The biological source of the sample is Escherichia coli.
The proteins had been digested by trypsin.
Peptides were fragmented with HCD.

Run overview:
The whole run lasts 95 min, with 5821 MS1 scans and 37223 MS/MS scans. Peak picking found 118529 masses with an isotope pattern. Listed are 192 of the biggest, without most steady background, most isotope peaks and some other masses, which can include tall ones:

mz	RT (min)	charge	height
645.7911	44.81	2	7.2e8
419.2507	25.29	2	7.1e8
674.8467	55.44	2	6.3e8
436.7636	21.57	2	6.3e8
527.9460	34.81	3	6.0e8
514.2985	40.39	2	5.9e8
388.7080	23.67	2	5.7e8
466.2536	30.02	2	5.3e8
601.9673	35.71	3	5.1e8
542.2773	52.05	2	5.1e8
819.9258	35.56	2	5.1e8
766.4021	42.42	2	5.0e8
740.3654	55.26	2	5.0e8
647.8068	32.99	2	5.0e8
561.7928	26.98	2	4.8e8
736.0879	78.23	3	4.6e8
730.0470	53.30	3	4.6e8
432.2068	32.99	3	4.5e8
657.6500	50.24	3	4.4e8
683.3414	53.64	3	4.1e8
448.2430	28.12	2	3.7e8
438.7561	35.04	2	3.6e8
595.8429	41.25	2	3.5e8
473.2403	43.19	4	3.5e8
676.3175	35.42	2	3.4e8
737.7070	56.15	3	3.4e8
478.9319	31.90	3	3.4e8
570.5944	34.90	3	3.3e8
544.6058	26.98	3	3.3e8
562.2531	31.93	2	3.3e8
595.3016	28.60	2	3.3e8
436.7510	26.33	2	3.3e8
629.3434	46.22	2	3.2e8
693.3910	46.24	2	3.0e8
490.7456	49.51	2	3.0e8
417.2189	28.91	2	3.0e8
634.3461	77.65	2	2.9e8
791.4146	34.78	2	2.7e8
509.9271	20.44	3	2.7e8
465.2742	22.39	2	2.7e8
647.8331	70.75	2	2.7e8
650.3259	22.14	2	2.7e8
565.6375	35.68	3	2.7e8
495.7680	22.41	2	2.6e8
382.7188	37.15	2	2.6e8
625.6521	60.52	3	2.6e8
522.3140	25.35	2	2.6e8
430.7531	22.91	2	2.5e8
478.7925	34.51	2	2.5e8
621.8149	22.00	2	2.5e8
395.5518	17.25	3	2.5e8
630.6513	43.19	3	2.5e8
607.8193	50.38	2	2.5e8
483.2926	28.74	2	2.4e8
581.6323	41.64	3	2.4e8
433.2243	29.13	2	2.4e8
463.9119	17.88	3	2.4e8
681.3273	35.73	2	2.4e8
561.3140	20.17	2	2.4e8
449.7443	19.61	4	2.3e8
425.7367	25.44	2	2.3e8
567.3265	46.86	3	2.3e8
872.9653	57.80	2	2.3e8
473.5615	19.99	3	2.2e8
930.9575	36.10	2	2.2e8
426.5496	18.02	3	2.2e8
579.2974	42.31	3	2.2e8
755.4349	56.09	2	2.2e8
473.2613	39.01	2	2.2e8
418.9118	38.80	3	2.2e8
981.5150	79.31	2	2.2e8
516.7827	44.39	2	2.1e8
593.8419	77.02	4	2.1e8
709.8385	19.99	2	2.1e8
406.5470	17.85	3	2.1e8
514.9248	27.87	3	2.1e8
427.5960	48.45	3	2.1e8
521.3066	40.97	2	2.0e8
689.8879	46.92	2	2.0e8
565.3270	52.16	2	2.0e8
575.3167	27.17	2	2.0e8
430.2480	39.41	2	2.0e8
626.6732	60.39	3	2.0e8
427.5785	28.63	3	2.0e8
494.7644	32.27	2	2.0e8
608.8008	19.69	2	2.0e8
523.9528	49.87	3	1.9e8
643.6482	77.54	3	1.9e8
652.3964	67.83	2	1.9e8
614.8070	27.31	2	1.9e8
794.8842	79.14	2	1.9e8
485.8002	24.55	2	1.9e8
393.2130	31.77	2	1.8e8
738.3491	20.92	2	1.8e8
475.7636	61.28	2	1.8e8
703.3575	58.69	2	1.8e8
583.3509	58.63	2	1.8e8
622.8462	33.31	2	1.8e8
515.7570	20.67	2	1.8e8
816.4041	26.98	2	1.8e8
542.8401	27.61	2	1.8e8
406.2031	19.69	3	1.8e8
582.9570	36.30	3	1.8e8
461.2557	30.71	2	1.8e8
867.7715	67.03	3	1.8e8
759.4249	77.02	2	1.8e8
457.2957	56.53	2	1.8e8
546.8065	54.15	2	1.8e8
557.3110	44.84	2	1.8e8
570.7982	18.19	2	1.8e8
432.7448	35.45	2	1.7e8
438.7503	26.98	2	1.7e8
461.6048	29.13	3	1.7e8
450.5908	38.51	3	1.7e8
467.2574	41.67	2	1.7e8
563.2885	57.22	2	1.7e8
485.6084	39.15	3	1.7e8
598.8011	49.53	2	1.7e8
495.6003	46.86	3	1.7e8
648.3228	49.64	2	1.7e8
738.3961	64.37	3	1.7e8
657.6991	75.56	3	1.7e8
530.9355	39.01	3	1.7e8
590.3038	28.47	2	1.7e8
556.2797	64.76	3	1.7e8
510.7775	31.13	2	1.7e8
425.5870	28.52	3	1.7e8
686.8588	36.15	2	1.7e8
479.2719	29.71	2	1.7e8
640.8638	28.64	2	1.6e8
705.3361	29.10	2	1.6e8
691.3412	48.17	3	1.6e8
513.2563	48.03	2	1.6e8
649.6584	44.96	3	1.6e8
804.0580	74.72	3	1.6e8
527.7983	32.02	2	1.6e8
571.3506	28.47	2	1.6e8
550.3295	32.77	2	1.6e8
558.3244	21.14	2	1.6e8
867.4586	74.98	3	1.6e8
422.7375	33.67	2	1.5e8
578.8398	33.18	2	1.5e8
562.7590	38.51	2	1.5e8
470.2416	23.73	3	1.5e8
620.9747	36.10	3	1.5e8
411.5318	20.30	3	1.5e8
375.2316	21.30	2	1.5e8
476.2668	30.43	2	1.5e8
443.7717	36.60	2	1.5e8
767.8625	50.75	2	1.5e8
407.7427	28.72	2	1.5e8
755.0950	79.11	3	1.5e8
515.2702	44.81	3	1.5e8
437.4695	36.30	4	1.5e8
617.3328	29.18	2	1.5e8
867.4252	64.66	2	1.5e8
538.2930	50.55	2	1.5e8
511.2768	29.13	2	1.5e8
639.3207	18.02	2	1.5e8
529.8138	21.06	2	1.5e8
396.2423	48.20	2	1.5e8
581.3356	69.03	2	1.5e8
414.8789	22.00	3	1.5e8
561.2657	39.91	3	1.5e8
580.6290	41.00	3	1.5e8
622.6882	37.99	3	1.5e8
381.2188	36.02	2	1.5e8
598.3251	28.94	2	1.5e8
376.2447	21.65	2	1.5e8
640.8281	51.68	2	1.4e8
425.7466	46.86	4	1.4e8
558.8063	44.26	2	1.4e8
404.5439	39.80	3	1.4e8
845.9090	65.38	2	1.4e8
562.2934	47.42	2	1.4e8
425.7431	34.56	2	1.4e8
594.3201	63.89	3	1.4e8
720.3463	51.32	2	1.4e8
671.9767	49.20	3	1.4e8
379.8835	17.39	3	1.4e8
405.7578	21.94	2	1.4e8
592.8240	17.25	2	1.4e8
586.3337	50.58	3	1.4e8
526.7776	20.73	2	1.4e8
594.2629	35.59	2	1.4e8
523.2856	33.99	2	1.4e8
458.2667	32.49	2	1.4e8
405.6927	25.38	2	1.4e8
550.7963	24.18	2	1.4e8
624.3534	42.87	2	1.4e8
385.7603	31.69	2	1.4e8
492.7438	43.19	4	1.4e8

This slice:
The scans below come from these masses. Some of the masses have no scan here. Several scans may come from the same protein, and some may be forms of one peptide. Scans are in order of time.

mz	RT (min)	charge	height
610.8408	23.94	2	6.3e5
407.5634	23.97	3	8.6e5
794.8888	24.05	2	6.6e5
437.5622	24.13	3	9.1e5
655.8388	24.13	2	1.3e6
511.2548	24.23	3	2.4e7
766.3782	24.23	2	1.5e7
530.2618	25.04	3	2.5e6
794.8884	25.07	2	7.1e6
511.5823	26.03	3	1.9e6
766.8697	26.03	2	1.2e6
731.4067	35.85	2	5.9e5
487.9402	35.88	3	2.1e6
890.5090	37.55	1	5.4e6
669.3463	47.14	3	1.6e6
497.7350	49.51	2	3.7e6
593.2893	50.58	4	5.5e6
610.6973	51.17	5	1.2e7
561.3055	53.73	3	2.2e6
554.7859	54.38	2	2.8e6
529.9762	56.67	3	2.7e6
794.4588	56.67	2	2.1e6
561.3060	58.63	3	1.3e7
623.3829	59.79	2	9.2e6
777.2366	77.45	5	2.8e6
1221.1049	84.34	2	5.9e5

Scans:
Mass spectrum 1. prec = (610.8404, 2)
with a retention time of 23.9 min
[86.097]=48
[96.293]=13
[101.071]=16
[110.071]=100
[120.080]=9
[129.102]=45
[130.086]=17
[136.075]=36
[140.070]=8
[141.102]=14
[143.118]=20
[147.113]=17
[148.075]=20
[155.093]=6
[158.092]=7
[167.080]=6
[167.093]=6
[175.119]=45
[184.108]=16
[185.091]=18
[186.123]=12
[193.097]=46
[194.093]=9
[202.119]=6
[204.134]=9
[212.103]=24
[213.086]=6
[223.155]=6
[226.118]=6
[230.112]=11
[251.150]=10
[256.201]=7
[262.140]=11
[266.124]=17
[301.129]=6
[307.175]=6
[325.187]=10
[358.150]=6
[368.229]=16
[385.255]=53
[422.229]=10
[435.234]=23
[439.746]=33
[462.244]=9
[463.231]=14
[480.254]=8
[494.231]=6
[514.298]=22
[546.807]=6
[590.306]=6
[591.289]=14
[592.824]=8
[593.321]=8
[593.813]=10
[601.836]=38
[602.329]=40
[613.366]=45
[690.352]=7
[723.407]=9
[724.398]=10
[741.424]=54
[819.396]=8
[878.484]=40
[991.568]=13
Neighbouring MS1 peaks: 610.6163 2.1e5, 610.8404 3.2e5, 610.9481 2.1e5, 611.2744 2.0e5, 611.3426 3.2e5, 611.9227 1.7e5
Interpretation: QTLHQVEPLR
Confidence: 99%
Other possibilities: none
Interpreted peaks: {"immonium L/I": 86.10, "a1": 101.07, "immonium H": 110.07, "y1-17": 158.09, "y1": 175.12, "a2": 202.12, "b2-18": 212.10, "b2-17": 213.09, "internal-LH-28": 223.16, "b2": 230.11, "internal-LH": 251.15, "internal-HQ": 266.12, "b3-18": 325.19, "y3-17": 368.23, "y3": 385.26, "y7^2": 439.75, "b4-18": 462.24, "b4-17": 463.23, "b4": 480.25, "internal-HQVE": 494.23, "y4": 514.30, "y9^2": 546.81, "b5-18": 590.31, "b5-17": 591.29, "precursor-18^2": 601.84, "precursor-17^2": 602.33, "y5": 613.37, "b6-17": 690.35, "y6-18": 723.41, "y6-17": 724.40, "y6": 741.42, "b7-17": 819.40, "y7": 878.48, "y8": 991.57}

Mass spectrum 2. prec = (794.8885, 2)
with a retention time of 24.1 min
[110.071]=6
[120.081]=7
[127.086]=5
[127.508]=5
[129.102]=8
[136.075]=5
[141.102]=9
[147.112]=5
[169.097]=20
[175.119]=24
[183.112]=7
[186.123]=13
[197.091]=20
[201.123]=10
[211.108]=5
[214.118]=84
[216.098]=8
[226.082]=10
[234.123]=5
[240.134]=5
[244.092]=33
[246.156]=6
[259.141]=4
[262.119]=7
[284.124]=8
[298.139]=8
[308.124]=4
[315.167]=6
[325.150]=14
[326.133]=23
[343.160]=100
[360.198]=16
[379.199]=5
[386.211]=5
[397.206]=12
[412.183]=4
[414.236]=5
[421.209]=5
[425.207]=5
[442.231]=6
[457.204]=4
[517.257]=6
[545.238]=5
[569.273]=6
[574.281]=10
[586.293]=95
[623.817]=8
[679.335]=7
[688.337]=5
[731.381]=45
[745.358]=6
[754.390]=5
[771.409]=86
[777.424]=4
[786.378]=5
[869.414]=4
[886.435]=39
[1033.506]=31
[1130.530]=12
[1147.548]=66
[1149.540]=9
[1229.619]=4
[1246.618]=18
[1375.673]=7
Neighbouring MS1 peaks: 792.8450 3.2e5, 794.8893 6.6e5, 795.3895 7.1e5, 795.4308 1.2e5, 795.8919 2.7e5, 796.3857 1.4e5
Interpretation: VNEVNFDK(+57.02)PENAR
Confidence: 90%
Other possibilities: none
Interpreted peaks: {"immonium F": 120.08, "y1": 175.12, "a2": 186.12, "b2-17": 197.09, "b2": 214.12, "internal-NE-28": 216.10, "internal-NE-18": 226.08, "internal-NF-28": 234.12, "internal-NE": 244.09, "y2": 246.16, "internal-NF": 262.12, "a3": 315.17, "b3-18": 325.15, "b3-17": 326.13, "b3": 343.16, "y3": 360.20, "y6^2": 386.21, "internal-PENA": 412.18, "a4": 414.24, "b4-17": 425.21, "b4": 442.23, "internal-NEVN": 457.20, "y8^2": 517.26, "y5-17": 569.27, "y9^2": 574.28, "y5": 586.29, "y10^2": 623.82, "y11-18^2": 679.34, "y11^2": 688.34, "y12^2": 745.36, "y6-17": 754.39, "y6": 771.41, "precursor-17^2": 786.38, "y7-17": 869.41, "y7": 886.44, "y8": 1033.51, "y9-17": 1130.53, "y9": 1147.55, "y10": 1246.62, "y11": 1375.67}

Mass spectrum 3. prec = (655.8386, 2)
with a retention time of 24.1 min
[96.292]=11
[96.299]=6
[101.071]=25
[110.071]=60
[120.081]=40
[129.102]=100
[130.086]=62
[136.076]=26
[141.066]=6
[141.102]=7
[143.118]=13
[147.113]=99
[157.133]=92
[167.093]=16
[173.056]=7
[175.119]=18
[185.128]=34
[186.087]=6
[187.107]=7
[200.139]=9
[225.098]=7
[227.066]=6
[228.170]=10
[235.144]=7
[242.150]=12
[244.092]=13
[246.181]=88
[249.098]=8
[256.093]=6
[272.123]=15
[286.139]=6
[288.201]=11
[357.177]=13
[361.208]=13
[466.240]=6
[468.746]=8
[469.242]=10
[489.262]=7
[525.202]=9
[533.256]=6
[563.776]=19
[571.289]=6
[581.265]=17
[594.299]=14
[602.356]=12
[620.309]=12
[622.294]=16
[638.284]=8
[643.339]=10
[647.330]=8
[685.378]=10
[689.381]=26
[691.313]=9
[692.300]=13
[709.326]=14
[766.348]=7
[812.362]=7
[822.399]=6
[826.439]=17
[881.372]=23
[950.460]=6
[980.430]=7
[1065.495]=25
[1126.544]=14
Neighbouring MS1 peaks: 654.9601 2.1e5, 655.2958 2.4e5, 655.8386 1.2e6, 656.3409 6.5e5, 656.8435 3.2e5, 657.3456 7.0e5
Interpretation: ALGDQHSLQDVK
Confidence: 99%
Other possibilities: none
Interpreted peaks: {"immonium Q": 101.07, "immonium H": 110.07, "y1-18": 129.10, "y1-17": 130.09, "y1": 147.11, "a2": 157.13, "internal-GD": 173.06, "b2": 185.13, "internal-HS": 225.10, "y2-18": 228.17, "b3": 242.15, "internal-DQ": 244.09, "y2": 246.18, "internal-LGD": 286.14, "b4": 357.18, "y3": 361.21, "internal-QHSL": 466.24, "y8-18^2": 468.75, "y8-17^2": 469.24, "y4": 489.26, "b10^2": 533.26, "y10^2": 563.78, "a6": 594.30, "y5": 602.36, "b6": 622.29, "precursor-17^2": 647.33, "y6": 689.38, "b7-18": 691.31, "b7-17": 692.30, "b7": 709.33, "y7": 826.44, "b9": 950.46, "b10": 1065.50, "y10": 1126.54}

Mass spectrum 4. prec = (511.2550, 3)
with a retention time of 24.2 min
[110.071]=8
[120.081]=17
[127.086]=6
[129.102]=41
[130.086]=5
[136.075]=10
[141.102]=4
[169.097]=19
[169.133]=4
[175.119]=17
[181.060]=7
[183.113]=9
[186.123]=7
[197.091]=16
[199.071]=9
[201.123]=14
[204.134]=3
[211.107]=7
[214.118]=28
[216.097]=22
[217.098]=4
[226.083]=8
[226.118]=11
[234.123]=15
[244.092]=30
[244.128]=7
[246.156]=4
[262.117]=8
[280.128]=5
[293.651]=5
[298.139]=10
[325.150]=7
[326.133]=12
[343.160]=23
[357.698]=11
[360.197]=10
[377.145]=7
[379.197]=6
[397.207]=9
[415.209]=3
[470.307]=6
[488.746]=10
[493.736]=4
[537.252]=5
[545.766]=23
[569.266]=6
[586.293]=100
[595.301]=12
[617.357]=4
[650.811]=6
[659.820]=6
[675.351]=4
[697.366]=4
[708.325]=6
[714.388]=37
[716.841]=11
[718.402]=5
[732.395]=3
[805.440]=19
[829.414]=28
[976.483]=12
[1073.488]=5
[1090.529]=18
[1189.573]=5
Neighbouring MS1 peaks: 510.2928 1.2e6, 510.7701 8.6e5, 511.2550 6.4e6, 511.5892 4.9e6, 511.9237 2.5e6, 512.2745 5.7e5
Compared with scan 2, this peptide measures about 57.02 Da lighter. The peaks in common include scan 2's b2, b3, y1, y2, y3 and y5. Moved by the same mass, divided by the ion's charge: that scan's y6 to 714.39, y6^2 to 357.70, y7 to 829.41, y8 to 976.48, y8^2 to 488.75.
Interpretation: VNEVNFDKPENAR
Confidence: 99%
Other possibilities: none
Interpreted peaks: {"immonium F": 120.08, "y1": 175.12, "a2": 186.12, "b2-17": 197.09, "b2": 214.12, "internal-NE-28": 216.10, "internal-NE-18": 226.08, "internal-NF-28": 234.12, "internal-NE": 244.09, "internal-DK": 244.13, "y2": 246.16, "internal-NF": 262.12, "y5^2": 293.65, "b3-18": 325.15, "b3-17": 326.13, "b3": 343.16, "y6^2": 357.70, "y3": 360.20, "internal-NFD": 377.15, "y7^2": 415.21, "y8^2": 488.75, "y9-17^2": 537.25, "y9^2": 545.77, "y5-17": 569.27, "y5": 586.29, "y10^2": 595.30, "y11-18^2": 650.81, "y11^2": 659.82, "y6-17": 697.37, "y12-17^2": 708.33, "y6": 714.39, "y12^2": 716.84, "y7": 829.41, "y8": 976.48, "y9": 1090.53}

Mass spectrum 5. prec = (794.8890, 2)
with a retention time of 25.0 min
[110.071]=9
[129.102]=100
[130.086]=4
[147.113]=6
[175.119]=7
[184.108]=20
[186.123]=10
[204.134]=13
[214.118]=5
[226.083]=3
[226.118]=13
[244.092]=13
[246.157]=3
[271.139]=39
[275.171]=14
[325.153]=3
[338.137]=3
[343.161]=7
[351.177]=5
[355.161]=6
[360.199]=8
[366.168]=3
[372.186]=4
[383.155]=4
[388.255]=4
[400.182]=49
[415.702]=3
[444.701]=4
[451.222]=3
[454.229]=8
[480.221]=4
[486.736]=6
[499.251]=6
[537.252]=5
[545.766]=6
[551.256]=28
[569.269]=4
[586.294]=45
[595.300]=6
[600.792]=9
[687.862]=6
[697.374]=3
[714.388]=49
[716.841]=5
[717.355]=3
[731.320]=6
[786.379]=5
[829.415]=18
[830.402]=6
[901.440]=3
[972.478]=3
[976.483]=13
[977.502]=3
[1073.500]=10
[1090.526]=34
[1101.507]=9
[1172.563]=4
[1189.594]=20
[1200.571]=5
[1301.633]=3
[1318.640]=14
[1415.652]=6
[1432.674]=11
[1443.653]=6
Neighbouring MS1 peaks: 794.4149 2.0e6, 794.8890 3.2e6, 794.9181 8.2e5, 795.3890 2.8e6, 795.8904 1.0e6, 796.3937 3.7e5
Same precursor as scan 2. A modification may sit on another residue here, which would move the fragments between the two sites. Shared peaks include that scan's y1, y2, y3 and y5.
Interpretation: (+57.02)-VNEVNFDKPENAR
Confidence: 85%
Other possibilities: none
Interpreted peaks: {"a1": 129.10, "y1": 175.12, "internal-VN-28": 186.12, "internal-VN": 214.12, "internal-NE-18": 226.08, "internal-NE": 244.09, "y2": 246.16, "b2": 271.14, "internal-NEV-18": 325.15, "internal-NEV": 343.16, "y3": 360.20, "a3": 372.19, "b3-17": 383.16, "b3": 400.18, "b4": 499.25, "y9-17^2": 537.25, "y9^2": 545.77, "y5-17": 569.27, "y5": 586.29, "y10^2": 595.30, "y6": 714.39, "y12^2": 716.84, "precursor-17^2": 786.38, "y7": 829.42, "y8": 976.48, "y9-17": 1073.50, "y9": 1090.53, "y10-17": 1172.56, "y10": 1189.59, "y11": 1318.64, "y12-17": 1415.65, "y12": 1432.67}

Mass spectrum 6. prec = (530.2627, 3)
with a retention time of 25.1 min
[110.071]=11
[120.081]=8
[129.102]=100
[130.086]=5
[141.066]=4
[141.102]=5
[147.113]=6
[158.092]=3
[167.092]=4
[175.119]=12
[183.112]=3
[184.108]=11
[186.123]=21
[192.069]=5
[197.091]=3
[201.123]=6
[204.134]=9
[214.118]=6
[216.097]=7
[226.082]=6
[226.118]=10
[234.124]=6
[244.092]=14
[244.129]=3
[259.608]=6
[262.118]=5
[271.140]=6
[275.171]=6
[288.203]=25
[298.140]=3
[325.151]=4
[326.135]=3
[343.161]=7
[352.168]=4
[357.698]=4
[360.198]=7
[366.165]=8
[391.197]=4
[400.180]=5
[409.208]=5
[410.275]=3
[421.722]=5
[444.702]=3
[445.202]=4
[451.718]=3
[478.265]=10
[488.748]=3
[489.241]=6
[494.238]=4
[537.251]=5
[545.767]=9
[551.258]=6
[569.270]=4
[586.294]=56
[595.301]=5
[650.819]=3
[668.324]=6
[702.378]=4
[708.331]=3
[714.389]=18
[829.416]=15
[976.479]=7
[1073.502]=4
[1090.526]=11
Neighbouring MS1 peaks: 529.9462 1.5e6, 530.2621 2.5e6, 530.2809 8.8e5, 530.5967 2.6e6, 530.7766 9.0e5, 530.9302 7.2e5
Same neutral mass as scan 5, in a different charge state and at about the same time. Recurring here: that scan's y3, y5, y6, y7, y8, y9, y9^2 and y10^2.
Interpretation: (+57.02)-VNEVNFDKPENAR
Confidence: 55%
Other possibilities: VNE(+57.02)VNFDKPENAR (prob. 10%)
Interpreted peaks under the best match: {"immonium F": 120.08, "a1": 129.10, "y1-17": 158.09, "y1": 175.12, "internal-VN-28": 186.12, "internal-VN": 214.12, "internal-NE-28": 216.10, "internal-NE-18": 226.08, "internal-NF-28": 234.12, "internal-NE": 244.09, "internal-DK": 244.13, "internal-NF": 262.12, "b2": 271.14, "internal-NEV-18": 325.15, "internal-NEV": 343.16, "y6^2": 357.70, "y3": 360.20, "internal-FDK": 391.20, "b3": 400.18, "y8^2": 488.75, "y4": 489.24, "y9-17^2": 537.25, "y9^2": 545.77, "y5-17": 569.27, "y5": 586.29, "y10^2": 595.30, "y11-18^2": 650.82, "y12-17^2": 708.33, "y6": 714.39, "y7": 829.42, "y8": 976.48, "y9-17": 1073.50, "y9": 1090.53}

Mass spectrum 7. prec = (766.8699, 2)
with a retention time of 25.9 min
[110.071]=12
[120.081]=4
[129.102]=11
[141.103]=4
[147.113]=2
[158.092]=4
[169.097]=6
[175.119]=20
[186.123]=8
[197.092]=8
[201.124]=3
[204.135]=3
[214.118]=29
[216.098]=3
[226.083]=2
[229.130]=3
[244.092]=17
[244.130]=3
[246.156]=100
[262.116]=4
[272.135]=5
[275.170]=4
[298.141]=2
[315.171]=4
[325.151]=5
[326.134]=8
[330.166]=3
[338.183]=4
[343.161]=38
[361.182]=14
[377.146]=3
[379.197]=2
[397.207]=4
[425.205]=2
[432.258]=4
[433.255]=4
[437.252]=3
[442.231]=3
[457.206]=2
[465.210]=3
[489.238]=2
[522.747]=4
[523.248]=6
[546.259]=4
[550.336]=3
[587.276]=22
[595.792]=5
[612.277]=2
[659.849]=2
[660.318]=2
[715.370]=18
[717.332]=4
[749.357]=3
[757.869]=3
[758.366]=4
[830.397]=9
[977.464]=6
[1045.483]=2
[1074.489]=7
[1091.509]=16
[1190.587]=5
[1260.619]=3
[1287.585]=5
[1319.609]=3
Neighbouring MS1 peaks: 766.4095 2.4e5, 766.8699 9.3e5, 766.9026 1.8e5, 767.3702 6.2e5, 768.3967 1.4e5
Relative to scan 4, this peptide measures about 0.98 Da heavier. Shared peaks include that scan's b2, b3, y1 and y2. Moved by the same mass: that scan's y3 to 361.18, y5 to 587.28, y6 to 715.37, y7 to 830.40, y8 to 977.46.
Interpretation: VNEVNFDKPEN(+0.98)AR
Confidence: 99%
Other possibilities: none
Interpreted peaks: {"immonium F": 120.08, "y1-17": 158.09, "y1": 175.12, "a2": 186.12, "b2-17": 197.09, "b2": 214.12, "internal-NE-28": 216.10, "internal-NE-18": 226.08, "y2-17": 229.13, "internal-NE": 244.09, "internal-DK": 244.13, "y2": 246.16, "internal-NF": 262.12, "a3": 315.17, "b3-18": 325.15, "b3-17": 326.13, "b3": 343.16, "y3": 361.18, "internal-NFD": 377.15, "b4-17": 425.21, "b4": 442.23, "internal-NEVN": 457.21, "y8^2": 489.24, "y9^2": 546.26, "y5": 587.28, "y10^2": 595.79, "y11^2": 660.32, "y6": 715.37, "y12^2": 717.33, "precursor-18^2": 757.87, "precursor-17^2": 758.37, "y7": 830.40, "y8": 977.46, "y9-17": 1074.49, "y9": 1091.51, "y10": 1190.59, "b11": 1287.59, "y11": 1319.61}

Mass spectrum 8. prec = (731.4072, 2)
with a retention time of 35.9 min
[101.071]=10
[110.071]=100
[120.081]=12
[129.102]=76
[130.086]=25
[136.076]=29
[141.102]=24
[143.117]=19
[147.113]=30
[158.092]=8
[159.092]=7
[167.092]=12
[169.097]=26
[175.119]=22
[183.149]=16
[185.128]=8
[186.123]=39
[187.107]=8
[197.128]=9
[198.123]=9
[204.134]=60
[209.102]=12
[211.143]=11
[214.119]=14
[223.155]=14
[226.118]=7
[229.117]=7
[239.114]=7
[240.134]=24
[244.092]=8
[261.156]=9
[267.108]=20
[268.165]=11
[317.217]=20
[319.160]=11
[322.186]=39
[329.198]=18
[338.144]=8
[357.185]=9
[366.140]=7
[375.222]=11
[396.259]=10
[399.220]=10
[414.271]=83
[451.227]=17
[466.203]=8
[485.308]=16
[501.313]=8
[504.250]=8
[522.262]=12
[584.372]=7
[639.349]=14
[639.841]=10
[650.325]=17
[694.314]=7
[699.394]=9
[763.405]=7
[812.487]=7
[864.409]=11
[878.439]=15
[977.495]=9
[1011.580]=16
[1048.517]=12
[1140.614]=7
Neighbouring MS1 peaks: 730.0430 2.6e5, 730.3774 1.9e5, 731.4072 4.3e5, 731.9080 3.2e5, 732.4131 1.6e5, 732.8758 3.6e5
Interpretation: LAHEAQLDVAPLGK
Confidence: 99%
Other possibilities: none
Interpreted peaks: {"immonium Q": 101.07, "immonium H": 110.07, "y1-18": 129.10, "y1-17": 130.09, "internal-AP-28": 141.10, "y1": 147.11, "internal-AP": 169.10, "internal-PL-28": 183.15, "b2": 185.13, "y2-18": 186.12, "y2-17": 187.11, "y2": 204.13, "internal-AH": 209.10, "internal-PL": 211.14, "internal-LD": 229.12, "internal-HE-28": 239.11, "internal-HE": 267.11, "internal-VAP": 268.17, "y3": 317.22, "b3": 322.19, "internal-AHE": 338.14, "y4-18": 396.26, "internal-LDVA": 399.22, "y4": 414.27, "b4": 451.23, "internal-HEAQ": 466.20, "y5": 485.31, "b5-18": 504.25, "b5": 522.26, "y6": 584.37, "y12^2": 639.35, "b6": 650.33, "y7": 699.39, "b7": 763.41, "y8": 812.49, "b8": 878.44, "b9": 977.50, "y10": 1011.58, "y11": 1140.61}

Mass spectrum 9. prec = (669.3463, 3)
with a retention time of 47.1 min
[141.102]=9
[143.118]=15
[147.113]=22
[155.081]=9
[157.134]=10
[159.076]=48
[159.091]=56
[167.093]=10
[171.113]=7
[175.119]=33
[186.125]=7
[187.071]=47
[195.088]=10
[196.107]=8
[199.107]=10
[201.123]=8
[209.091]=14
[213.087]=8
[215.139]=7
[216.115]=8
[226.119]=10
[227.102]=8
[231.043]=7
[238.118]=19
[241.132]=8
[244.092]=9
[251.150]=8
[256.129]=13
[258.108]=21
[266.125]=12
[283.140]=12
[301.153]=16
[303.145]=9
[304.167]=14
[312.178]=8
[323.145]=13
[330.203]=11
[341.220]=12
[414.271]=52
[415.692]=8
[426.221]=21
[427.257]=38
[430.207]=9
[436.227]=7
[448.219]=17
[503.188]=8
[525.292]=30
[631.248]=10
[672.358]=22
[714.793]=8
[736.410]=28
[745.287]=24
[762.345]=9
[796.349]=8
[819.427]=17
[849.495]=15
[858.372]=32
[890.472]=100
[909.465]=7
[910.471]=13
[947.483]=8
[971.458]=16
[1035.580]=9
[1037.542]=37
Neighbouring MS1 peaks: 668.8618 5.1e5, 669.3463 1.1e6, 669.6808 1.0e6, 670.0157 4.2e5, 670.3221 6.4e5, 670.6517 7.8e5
Interpretation: DSYHQNLLWIGHQPGIK
Confidence: 99%
Other possibilities: none
Interpreted peaks: {"y1": 147.11, "immonium W": 159.09, "internal-QPG": 283.14, "internal-GHQ": 323.15, "internal-NLL": 341.22, "y4": 414.27, "internal-IGHQ": 436.23, "b4": 503.19, "b5": 631.25, "y7": 736.41, "b6": 745.29, "y8": 849.50, "b7": 858.37, "b8": 971.46, "y9": 1035.58}

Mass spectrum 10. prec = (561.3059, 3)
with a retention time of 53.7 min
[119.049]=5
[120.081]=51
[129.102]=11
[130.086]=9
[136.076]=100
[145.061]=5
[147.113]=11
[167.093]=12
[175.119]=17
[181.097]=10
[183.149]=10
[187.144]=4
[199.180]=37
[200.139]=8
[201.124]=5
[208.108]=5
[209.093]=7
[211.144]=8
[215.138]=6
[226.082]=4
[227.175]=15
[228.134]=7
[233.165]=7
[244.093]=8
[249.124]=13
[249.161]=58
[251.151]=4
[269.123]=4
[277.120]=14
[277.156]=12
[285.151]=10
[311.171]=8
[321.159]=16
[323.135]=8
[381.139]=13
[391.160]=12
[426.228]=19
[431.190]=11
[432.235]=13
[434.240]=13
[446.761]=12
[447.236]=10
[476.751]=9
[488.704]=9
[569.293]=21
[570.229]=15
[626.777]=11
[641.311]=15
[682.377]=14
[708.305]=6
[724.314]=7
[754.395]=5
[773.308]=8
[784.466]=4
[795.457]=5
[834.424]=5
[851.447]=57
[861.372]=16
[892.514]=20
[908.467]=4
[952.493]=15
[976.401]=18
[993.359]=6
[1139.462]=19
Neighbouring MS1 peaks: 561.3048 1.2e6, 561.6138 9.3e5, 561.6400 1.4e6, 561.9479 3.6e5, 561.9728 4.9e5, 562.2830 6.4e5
Interpretation: ILFENLTPLH(+57.02)ANSR
Confidence: 75%
Other possibilities: none
Interpreted peaks: {"immonium F": 120.08, "y1": 175.12, "a2": 199.18, "b2": 227.18, "y5^2": 321.16, "internal-FEN": 391.16, "y7^2": 426.23, "y8^2": 476.75, "y5": 641.31, "y6": 754.40, "y7-17": 834.42, "y7": 851.45, "y8": 952.49}

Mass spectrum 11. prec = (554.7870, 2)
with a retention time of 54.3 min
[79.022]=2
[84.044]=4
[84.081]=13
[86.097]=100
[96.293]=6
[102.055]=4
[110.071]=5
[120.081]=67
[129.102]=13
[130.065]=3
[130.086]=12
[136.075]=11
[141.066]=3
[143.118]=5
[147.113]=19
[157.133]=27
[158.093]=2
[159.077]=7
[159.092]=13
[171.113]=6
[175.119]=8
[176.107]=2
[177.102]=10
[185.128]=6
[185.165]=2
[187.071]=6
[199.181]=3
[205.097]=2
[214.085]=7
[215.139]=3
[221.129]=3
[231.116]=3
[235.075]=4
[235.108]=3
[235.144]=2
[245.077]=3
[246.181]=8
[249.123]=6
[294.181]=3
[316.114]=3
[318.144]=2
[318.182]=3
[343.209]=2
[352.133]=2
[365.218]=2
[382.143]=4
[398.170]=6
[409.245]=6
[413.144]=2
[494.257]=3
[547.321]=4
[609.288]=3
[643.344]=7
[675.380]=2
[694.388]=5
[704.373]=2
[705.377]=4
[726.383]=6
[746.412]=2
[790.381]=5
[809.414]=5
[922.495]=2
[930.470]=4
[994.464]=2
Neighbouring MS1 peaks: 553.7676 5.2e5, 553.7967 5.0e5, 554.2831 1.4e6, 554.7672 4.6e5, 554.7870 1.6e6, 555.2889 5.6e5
Interpretation: GELDFTASLR
Confidence: 85%
Other possibilities: LGFM(+15.99)SFYVK picked at isotope +1 (prob. 10%)
Interpreted peaks under the best match: {"immonium E-18": 84.04, "immonium L/I": 86.10, "immonium E": 102.06, "immonium F": 120.08, "y1-17": 158.09, "a2": 159.08, "y1": 175.12, "b2": 187.07, "internal-FT-28": 221.13, "internal-FT": 249.12, "y5": 547.32, "y6": 694.39, "y7": 809.41, "y8": 922.50}

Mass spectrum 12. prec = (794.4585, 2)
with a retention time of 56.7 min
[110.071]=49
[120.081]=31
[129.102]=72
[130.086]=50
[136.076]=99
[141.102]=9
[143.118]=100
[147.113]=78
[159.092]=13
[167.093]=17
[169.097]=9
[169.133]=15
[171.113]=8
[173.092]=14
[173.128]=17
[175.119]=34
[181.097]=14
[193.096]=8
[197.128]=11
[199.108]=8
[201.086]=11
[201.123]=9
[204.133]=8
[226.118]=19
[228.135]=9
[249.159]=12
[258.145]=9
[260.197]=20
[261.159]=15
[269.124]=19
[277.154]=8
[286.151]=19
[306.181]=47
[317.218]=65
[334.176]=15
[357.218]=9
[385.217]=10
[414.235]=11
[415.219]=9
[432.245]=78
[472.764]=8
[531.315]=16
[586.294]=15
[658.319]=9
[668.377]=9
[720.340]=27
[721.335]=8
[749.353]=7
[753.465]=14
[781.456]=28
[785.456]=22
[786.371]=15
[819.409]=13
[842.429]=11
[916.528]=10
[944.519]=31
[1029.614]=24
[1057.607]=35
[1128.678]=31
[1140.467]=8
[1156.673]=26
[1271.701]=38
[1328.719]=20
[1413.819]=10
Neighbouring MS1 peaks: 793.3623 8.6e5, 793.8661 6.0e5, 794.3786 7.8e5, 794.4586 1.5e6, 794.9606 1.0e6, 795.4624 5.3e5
Interpretation: ERVPVSIYLVN(+0.98)GIK
Confidence: 99%
Other possibilities: none
Interpreted peaks: {"y1-18": 129.10, "y1-17": 130.09, "immonium Y": 136.08, "internal-GI-28": 143.12, "y1": 147.11, "internal-VP-28": 169.13, "internal-GI": 171.11, "internal-SI-28": 173.13, "internal-VP": 197.13, "internal-SI": 201.12, "internal-IY-28": 249.16, "y2": 260.20, "b2-17": 269.12, "internal-IY": 277.15, "b2": 286.15, "y3": 317.22, "b3": 385.22, "y4-18": 414.24, "y4-17": 415.22, "y4": 432.25, "b8^2": 472.76, "y5": 531.32, "b6": 668.38, "a7": 753.47, "b7": 781.46, "precursor-18^2": 785.46, "a8": 916.53, "b8": 944.52, "a9": 1029.61, "b9": 1057.61, "a10": 1128.68, "b10": 1156.67, "b11": 1271.70, "b12": 1328.72}

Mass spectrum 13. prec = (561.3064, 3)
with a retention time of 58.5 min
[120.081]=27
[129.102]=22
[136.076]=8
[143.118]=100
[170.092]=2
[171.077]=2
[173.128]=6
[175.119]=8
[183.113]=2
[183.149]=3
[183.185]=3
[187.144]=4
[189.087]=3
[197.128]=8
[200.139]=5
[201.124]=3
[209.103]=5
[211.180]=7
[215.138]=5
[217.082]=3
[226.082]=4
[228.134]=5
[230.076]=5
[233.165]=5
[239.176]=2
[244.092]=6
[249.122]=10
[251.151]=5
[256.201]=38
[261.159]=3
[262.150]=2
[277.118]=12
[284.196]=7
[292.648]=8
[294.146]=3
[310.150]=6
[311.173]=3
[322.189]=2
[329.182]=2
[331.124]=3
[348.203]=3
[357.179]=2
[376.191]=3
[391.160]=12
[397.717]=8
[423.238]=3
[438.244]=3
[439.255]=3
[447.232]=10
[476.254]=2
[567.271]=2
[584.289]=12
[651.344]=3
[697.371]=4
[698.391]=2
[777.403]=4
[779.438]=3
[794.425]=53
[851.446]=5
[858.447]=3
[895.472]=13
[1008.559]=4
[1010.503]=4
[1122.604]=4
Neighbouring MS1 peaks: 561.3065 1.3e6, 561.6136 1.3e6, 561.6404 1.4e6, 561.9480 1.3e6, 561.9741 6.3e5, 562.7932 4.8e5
Interpretation: (+57.02)-ILFENLTPLHANSR
Confidence: 70%
Other possibilities: none
Interpreted peaks: {"immonium F": 120.08, "a1": 143.12, "y1": 175.12, "internal-LT-28": 187.14, "internal-LT-18": 197.13, "internal-NL-28": 200.14, "internal-HA": 209.10, "internal-LT": 215.14, "internal-EN-18": 226.08, "internal-NL": 228.13, "internal-LF-28": 233.17, "internal-EN": 244.09, "internal-FE-28": 249.12, "internal-LH": 251.15, "a2": 256.20, "internal-LF": 261.16, "y2": 262.15, "internal-FE": 277.12, "b2": 284.20, "y5^2": 292.65, "internal-NLT-18": 311.17, "internal-LHA": 322.19, "internal-NLT": 329.18, "internal-PLH": 348.20, "internal-ENL": 357.18, "y3": 376.19, "internal-FEN": 391.16, "y7^2": 397.72, "y4": 447.23, "y5": 584.29, "y6": 697.37, "y7-17": 777.40, "y7": 794.43, "y8": 895.47, "y9": 1008.56, "y10": 1122.60}

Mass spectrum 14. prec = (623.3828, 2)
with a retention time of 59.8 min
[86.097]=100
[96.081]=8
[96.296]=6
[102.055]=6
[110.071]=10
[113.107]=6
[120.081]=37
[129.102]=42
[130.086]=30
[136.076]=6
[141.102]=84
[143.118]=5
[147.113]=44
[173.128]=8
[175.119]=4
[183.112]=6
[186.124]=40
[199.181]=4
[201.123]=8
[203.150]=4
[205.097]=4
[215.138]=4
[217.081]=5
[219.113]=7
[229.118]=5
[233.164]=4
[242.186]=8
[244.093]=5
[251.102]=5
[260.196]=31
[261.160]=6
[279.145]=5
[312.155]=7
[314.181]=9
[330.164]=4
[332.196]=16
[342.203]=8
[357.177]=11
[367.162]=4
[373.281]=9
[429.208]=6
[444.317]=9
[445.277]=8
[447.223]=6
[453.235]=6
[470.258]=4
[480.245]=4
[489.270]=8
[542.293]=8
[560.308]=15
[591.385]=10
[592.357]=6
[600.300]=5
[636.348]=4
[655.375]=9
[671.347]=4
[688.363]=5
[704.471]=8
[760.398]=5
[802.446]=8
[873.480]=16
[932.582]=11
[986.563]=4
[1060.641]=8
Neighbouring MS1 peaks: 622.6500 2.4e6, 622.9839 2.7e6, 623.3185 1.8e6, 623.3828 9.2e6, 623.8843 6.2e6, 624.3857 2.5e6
Interpretation: K(+57.02)QDIIFAILK
Confidence: 60%
Other possibilities: (+57.02)-KQDIIFAILK (prob. 30%)
Interpreted peaks under the best match: {"immonium L/I": 86.10, "immonium F": 120.08, "y1-18": 129.10, "y1-17": 130.09, "y1": 147.11, "internal-DI-28": 201.12, "internal-FA": 219.11, "internal-DI": 229.12, "internal-IF-28": 233.16, "y2-18": 242.19, "internal-QD": 244.09, "y2": 260.20, "internal-IF": 261.16, "b2": 314.18, "internal-IFA": 332.20, "internal-DII": 342.20, "internal-QDI": 357.18, "y3": 373.28, "b3": 429.21, "y4": 444.32, "internal-IIFA": 445.28, "internal-QDII": 470.26, "internal-DIIF": 489.27, "b4": 542.29, "y5": 591.39, "b5": 655.38, "y6": 704.47, "b6": 802.45, "b7": 873.48, "y8": 932.58, "b8": 986.56, "y9": 1060.64}

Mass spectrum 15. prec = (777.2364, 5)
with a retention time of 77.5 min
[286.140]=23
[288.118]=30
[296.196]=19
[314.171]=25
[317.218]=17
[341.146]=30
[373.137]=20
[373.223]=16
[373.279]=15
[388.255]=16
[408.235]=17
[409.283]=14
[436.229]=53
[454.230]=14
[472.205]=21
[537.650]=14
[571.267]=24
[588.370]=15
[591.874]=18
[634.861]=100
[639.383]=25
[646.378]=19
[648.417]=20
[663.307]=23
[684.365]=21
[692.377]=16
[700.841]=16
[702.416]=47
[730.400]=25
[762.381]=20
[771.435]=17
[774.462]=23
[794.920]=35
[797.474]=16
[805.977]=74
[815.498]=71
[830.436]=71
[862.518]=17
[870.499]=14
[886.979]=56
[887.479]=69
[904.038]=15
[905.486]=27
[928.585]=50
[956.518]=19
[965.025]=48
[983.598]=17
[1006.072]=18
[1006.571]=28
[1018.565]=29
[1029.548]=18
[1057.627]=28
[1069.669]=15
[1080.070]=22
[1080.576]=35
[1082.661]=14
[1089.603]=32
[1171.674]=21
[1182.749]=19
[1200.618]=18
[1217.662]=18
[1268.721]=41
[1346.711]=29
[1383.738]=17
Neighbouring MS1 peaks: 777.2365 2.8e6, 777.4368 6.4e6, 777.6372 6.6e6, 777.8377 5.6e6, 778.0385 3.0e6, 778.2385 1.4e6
Interpretation: (+57.02)-GLAHPLKPVVLLGSNGLTEGVLAEIEQALEHHELIK
Confidence: 55%
Other possibilities: GLAH(+57.02)PLKPVVLLGSNGLTEGVLAEIEQALEHHELIK (prob. 15%)
Interpreted peaks under the best match: {"internal-EGV": 286.14, "internal-TEG": 288.12, "internal-PVV": 296.20, "internal-LAE": 314.17, "y3": 373.28, "a4": 408.24, "internal-PVVL": 409.28, "b4": 436.23, "b16^3": 537.65, "b11^2": 591.87, "y5": 639.38, "b6": 646.38, "b12^2": 648.42, "y12^2": 730.40, "b7": 774.46, "y13^2": 794.92, "b16-17^2": 797.47, "b16^2": 805.98, "y14^2": 830.44, "b17^2": 862.52, "y15^2": 886.98, "y7-18": 887.48, "b18-18^2": 904.04, "y7": 905.49, "y17-17^2": 956.52, "y17^2": 965.03, "b20^2": 1006.07, "b20^2 isotope": 1006.57, "y8": 1018.57, "y18^2": 1029.55, "b10": 1069.67, "y19^2": 1080.07, "y19^2 isotope": 1080.58, "y9": 1089.60, "b11": 1182.75, "y10-17": 1200.62, "y10": 1217.66, "b25^2": 1268.72, "y11": 1346.71}

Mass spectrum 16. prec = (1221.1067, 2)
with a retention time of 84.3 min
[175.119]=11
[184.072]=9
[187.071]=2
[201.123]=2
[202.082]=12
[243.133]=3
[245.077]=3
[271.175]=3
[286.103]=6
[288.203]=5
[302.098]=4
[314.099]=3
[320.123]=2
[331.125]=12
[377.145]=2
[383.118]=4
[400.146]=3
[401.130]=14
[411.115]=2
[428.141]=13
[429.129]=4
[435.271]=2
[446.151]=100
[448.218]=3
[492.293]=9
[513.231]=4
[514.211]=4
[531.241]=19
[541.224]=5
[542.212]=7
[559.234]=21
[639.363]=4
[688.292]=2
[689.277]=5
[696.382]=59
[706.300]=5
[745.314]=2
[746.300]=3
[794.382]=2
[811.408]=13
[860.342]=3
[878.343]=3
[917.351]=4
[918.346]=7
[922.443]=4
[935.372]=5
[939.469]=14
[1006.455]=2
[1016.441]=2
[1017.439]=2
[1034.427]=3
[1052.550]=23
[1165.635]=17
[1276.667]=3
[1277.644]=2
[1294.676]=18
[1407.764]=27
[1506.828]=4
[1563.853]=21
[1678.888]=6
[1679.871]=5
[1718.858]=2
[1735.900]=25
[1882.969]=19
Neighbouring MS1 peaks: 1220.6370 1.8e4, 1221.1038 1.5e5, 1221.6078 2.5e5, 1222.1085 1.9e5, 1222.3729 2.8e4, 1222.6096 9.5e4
Interpretation: no peptide assigned

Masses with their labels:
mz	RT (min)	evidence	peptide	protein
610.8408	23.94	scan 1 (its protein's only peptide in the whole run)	QTLHQVEPLR	paaY (rests on one peptide)
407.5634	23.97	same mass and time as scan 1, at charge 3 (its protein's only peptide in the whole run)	QTLHQVEPLR	paaY (rests on one peptide)
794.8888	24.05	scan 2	VNEVNFDK(+57.02)PENAR	rho
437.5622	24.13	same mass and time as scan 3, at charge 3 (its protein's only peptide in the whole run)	ALGDQHSLQDVK	xylB (rests on one peptide)
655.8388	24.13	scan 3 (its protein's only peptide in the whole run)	ALGDQHSLQDVK	xylB (rests on one peptide)
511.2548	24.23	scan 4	VNEVNFDKPENAR	rho
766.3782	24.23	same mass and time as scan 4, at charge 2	VNEVNFDKPENAR	rho
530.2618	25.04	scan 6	(+57.02)-VNEVNFDKPENAR (uncertain)	rho, if the peptide is right
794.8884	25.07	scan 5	(+57.02)-VNEVNFDKPENAR	rho
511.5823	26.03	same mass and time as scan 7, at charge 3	VNEVNFDKPEN(+0.98)AR	rho
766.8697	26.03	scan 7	VNEVNFDKPEN(+0.98)AR	rho
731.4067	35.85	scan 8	LAHEAQLDVAPLGK	serB
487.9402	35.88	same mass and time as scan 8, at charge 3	LAHEAQLDVAPLGK	serB
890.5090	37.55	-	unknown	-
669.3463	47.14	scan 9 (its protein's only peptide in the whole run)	DSYHQNLLWIGHQPGIK	ccmA (rests on one peptide)
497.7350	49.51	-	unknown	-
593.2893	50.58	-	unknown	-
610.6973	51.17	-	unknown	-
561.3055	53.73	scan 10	ILFENLTPLH(+57.02)ANSR (uncertain)	rho, if the peptide is right
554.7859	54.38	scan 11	GELDFTASLR	serB
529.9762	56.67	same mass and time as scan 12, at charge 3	ERVPVSIYLVN(+0.98)GIK	hfq
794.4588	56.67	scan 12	ERVPVSIYLVN(+0.98)GIK	hfq
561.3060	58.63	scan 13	(+57.02)-ILFENLTPLHANSR (uncertain)	rho, if the peptide is right
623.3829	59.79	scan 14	K(+57.02)QDIIFAILK (site uncertain)	rho
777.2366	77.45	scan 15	(+57.02)-GLAHPLKPVVLLGSNGLTEGVLAEIEQALEHHELIK (uncertain)	yhbY, if the peptide is right
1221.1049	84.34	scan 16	unknown	-

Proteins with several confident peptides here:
- Scans 2, 4, 5, 7 and 14: 2 peptides of Transcription termination factor Rho (rho, P0AG32). These scans cover residues 31-40 and 116-128 of its 419 residues. Scans 6, 10 and 13 may belong here too.
- Scans 8 and 11: 2 peptides of Phosphoserine phosphatase (serB, P0AGB1). These scans cover residues 90-103 and 150-159 of its 322 residues.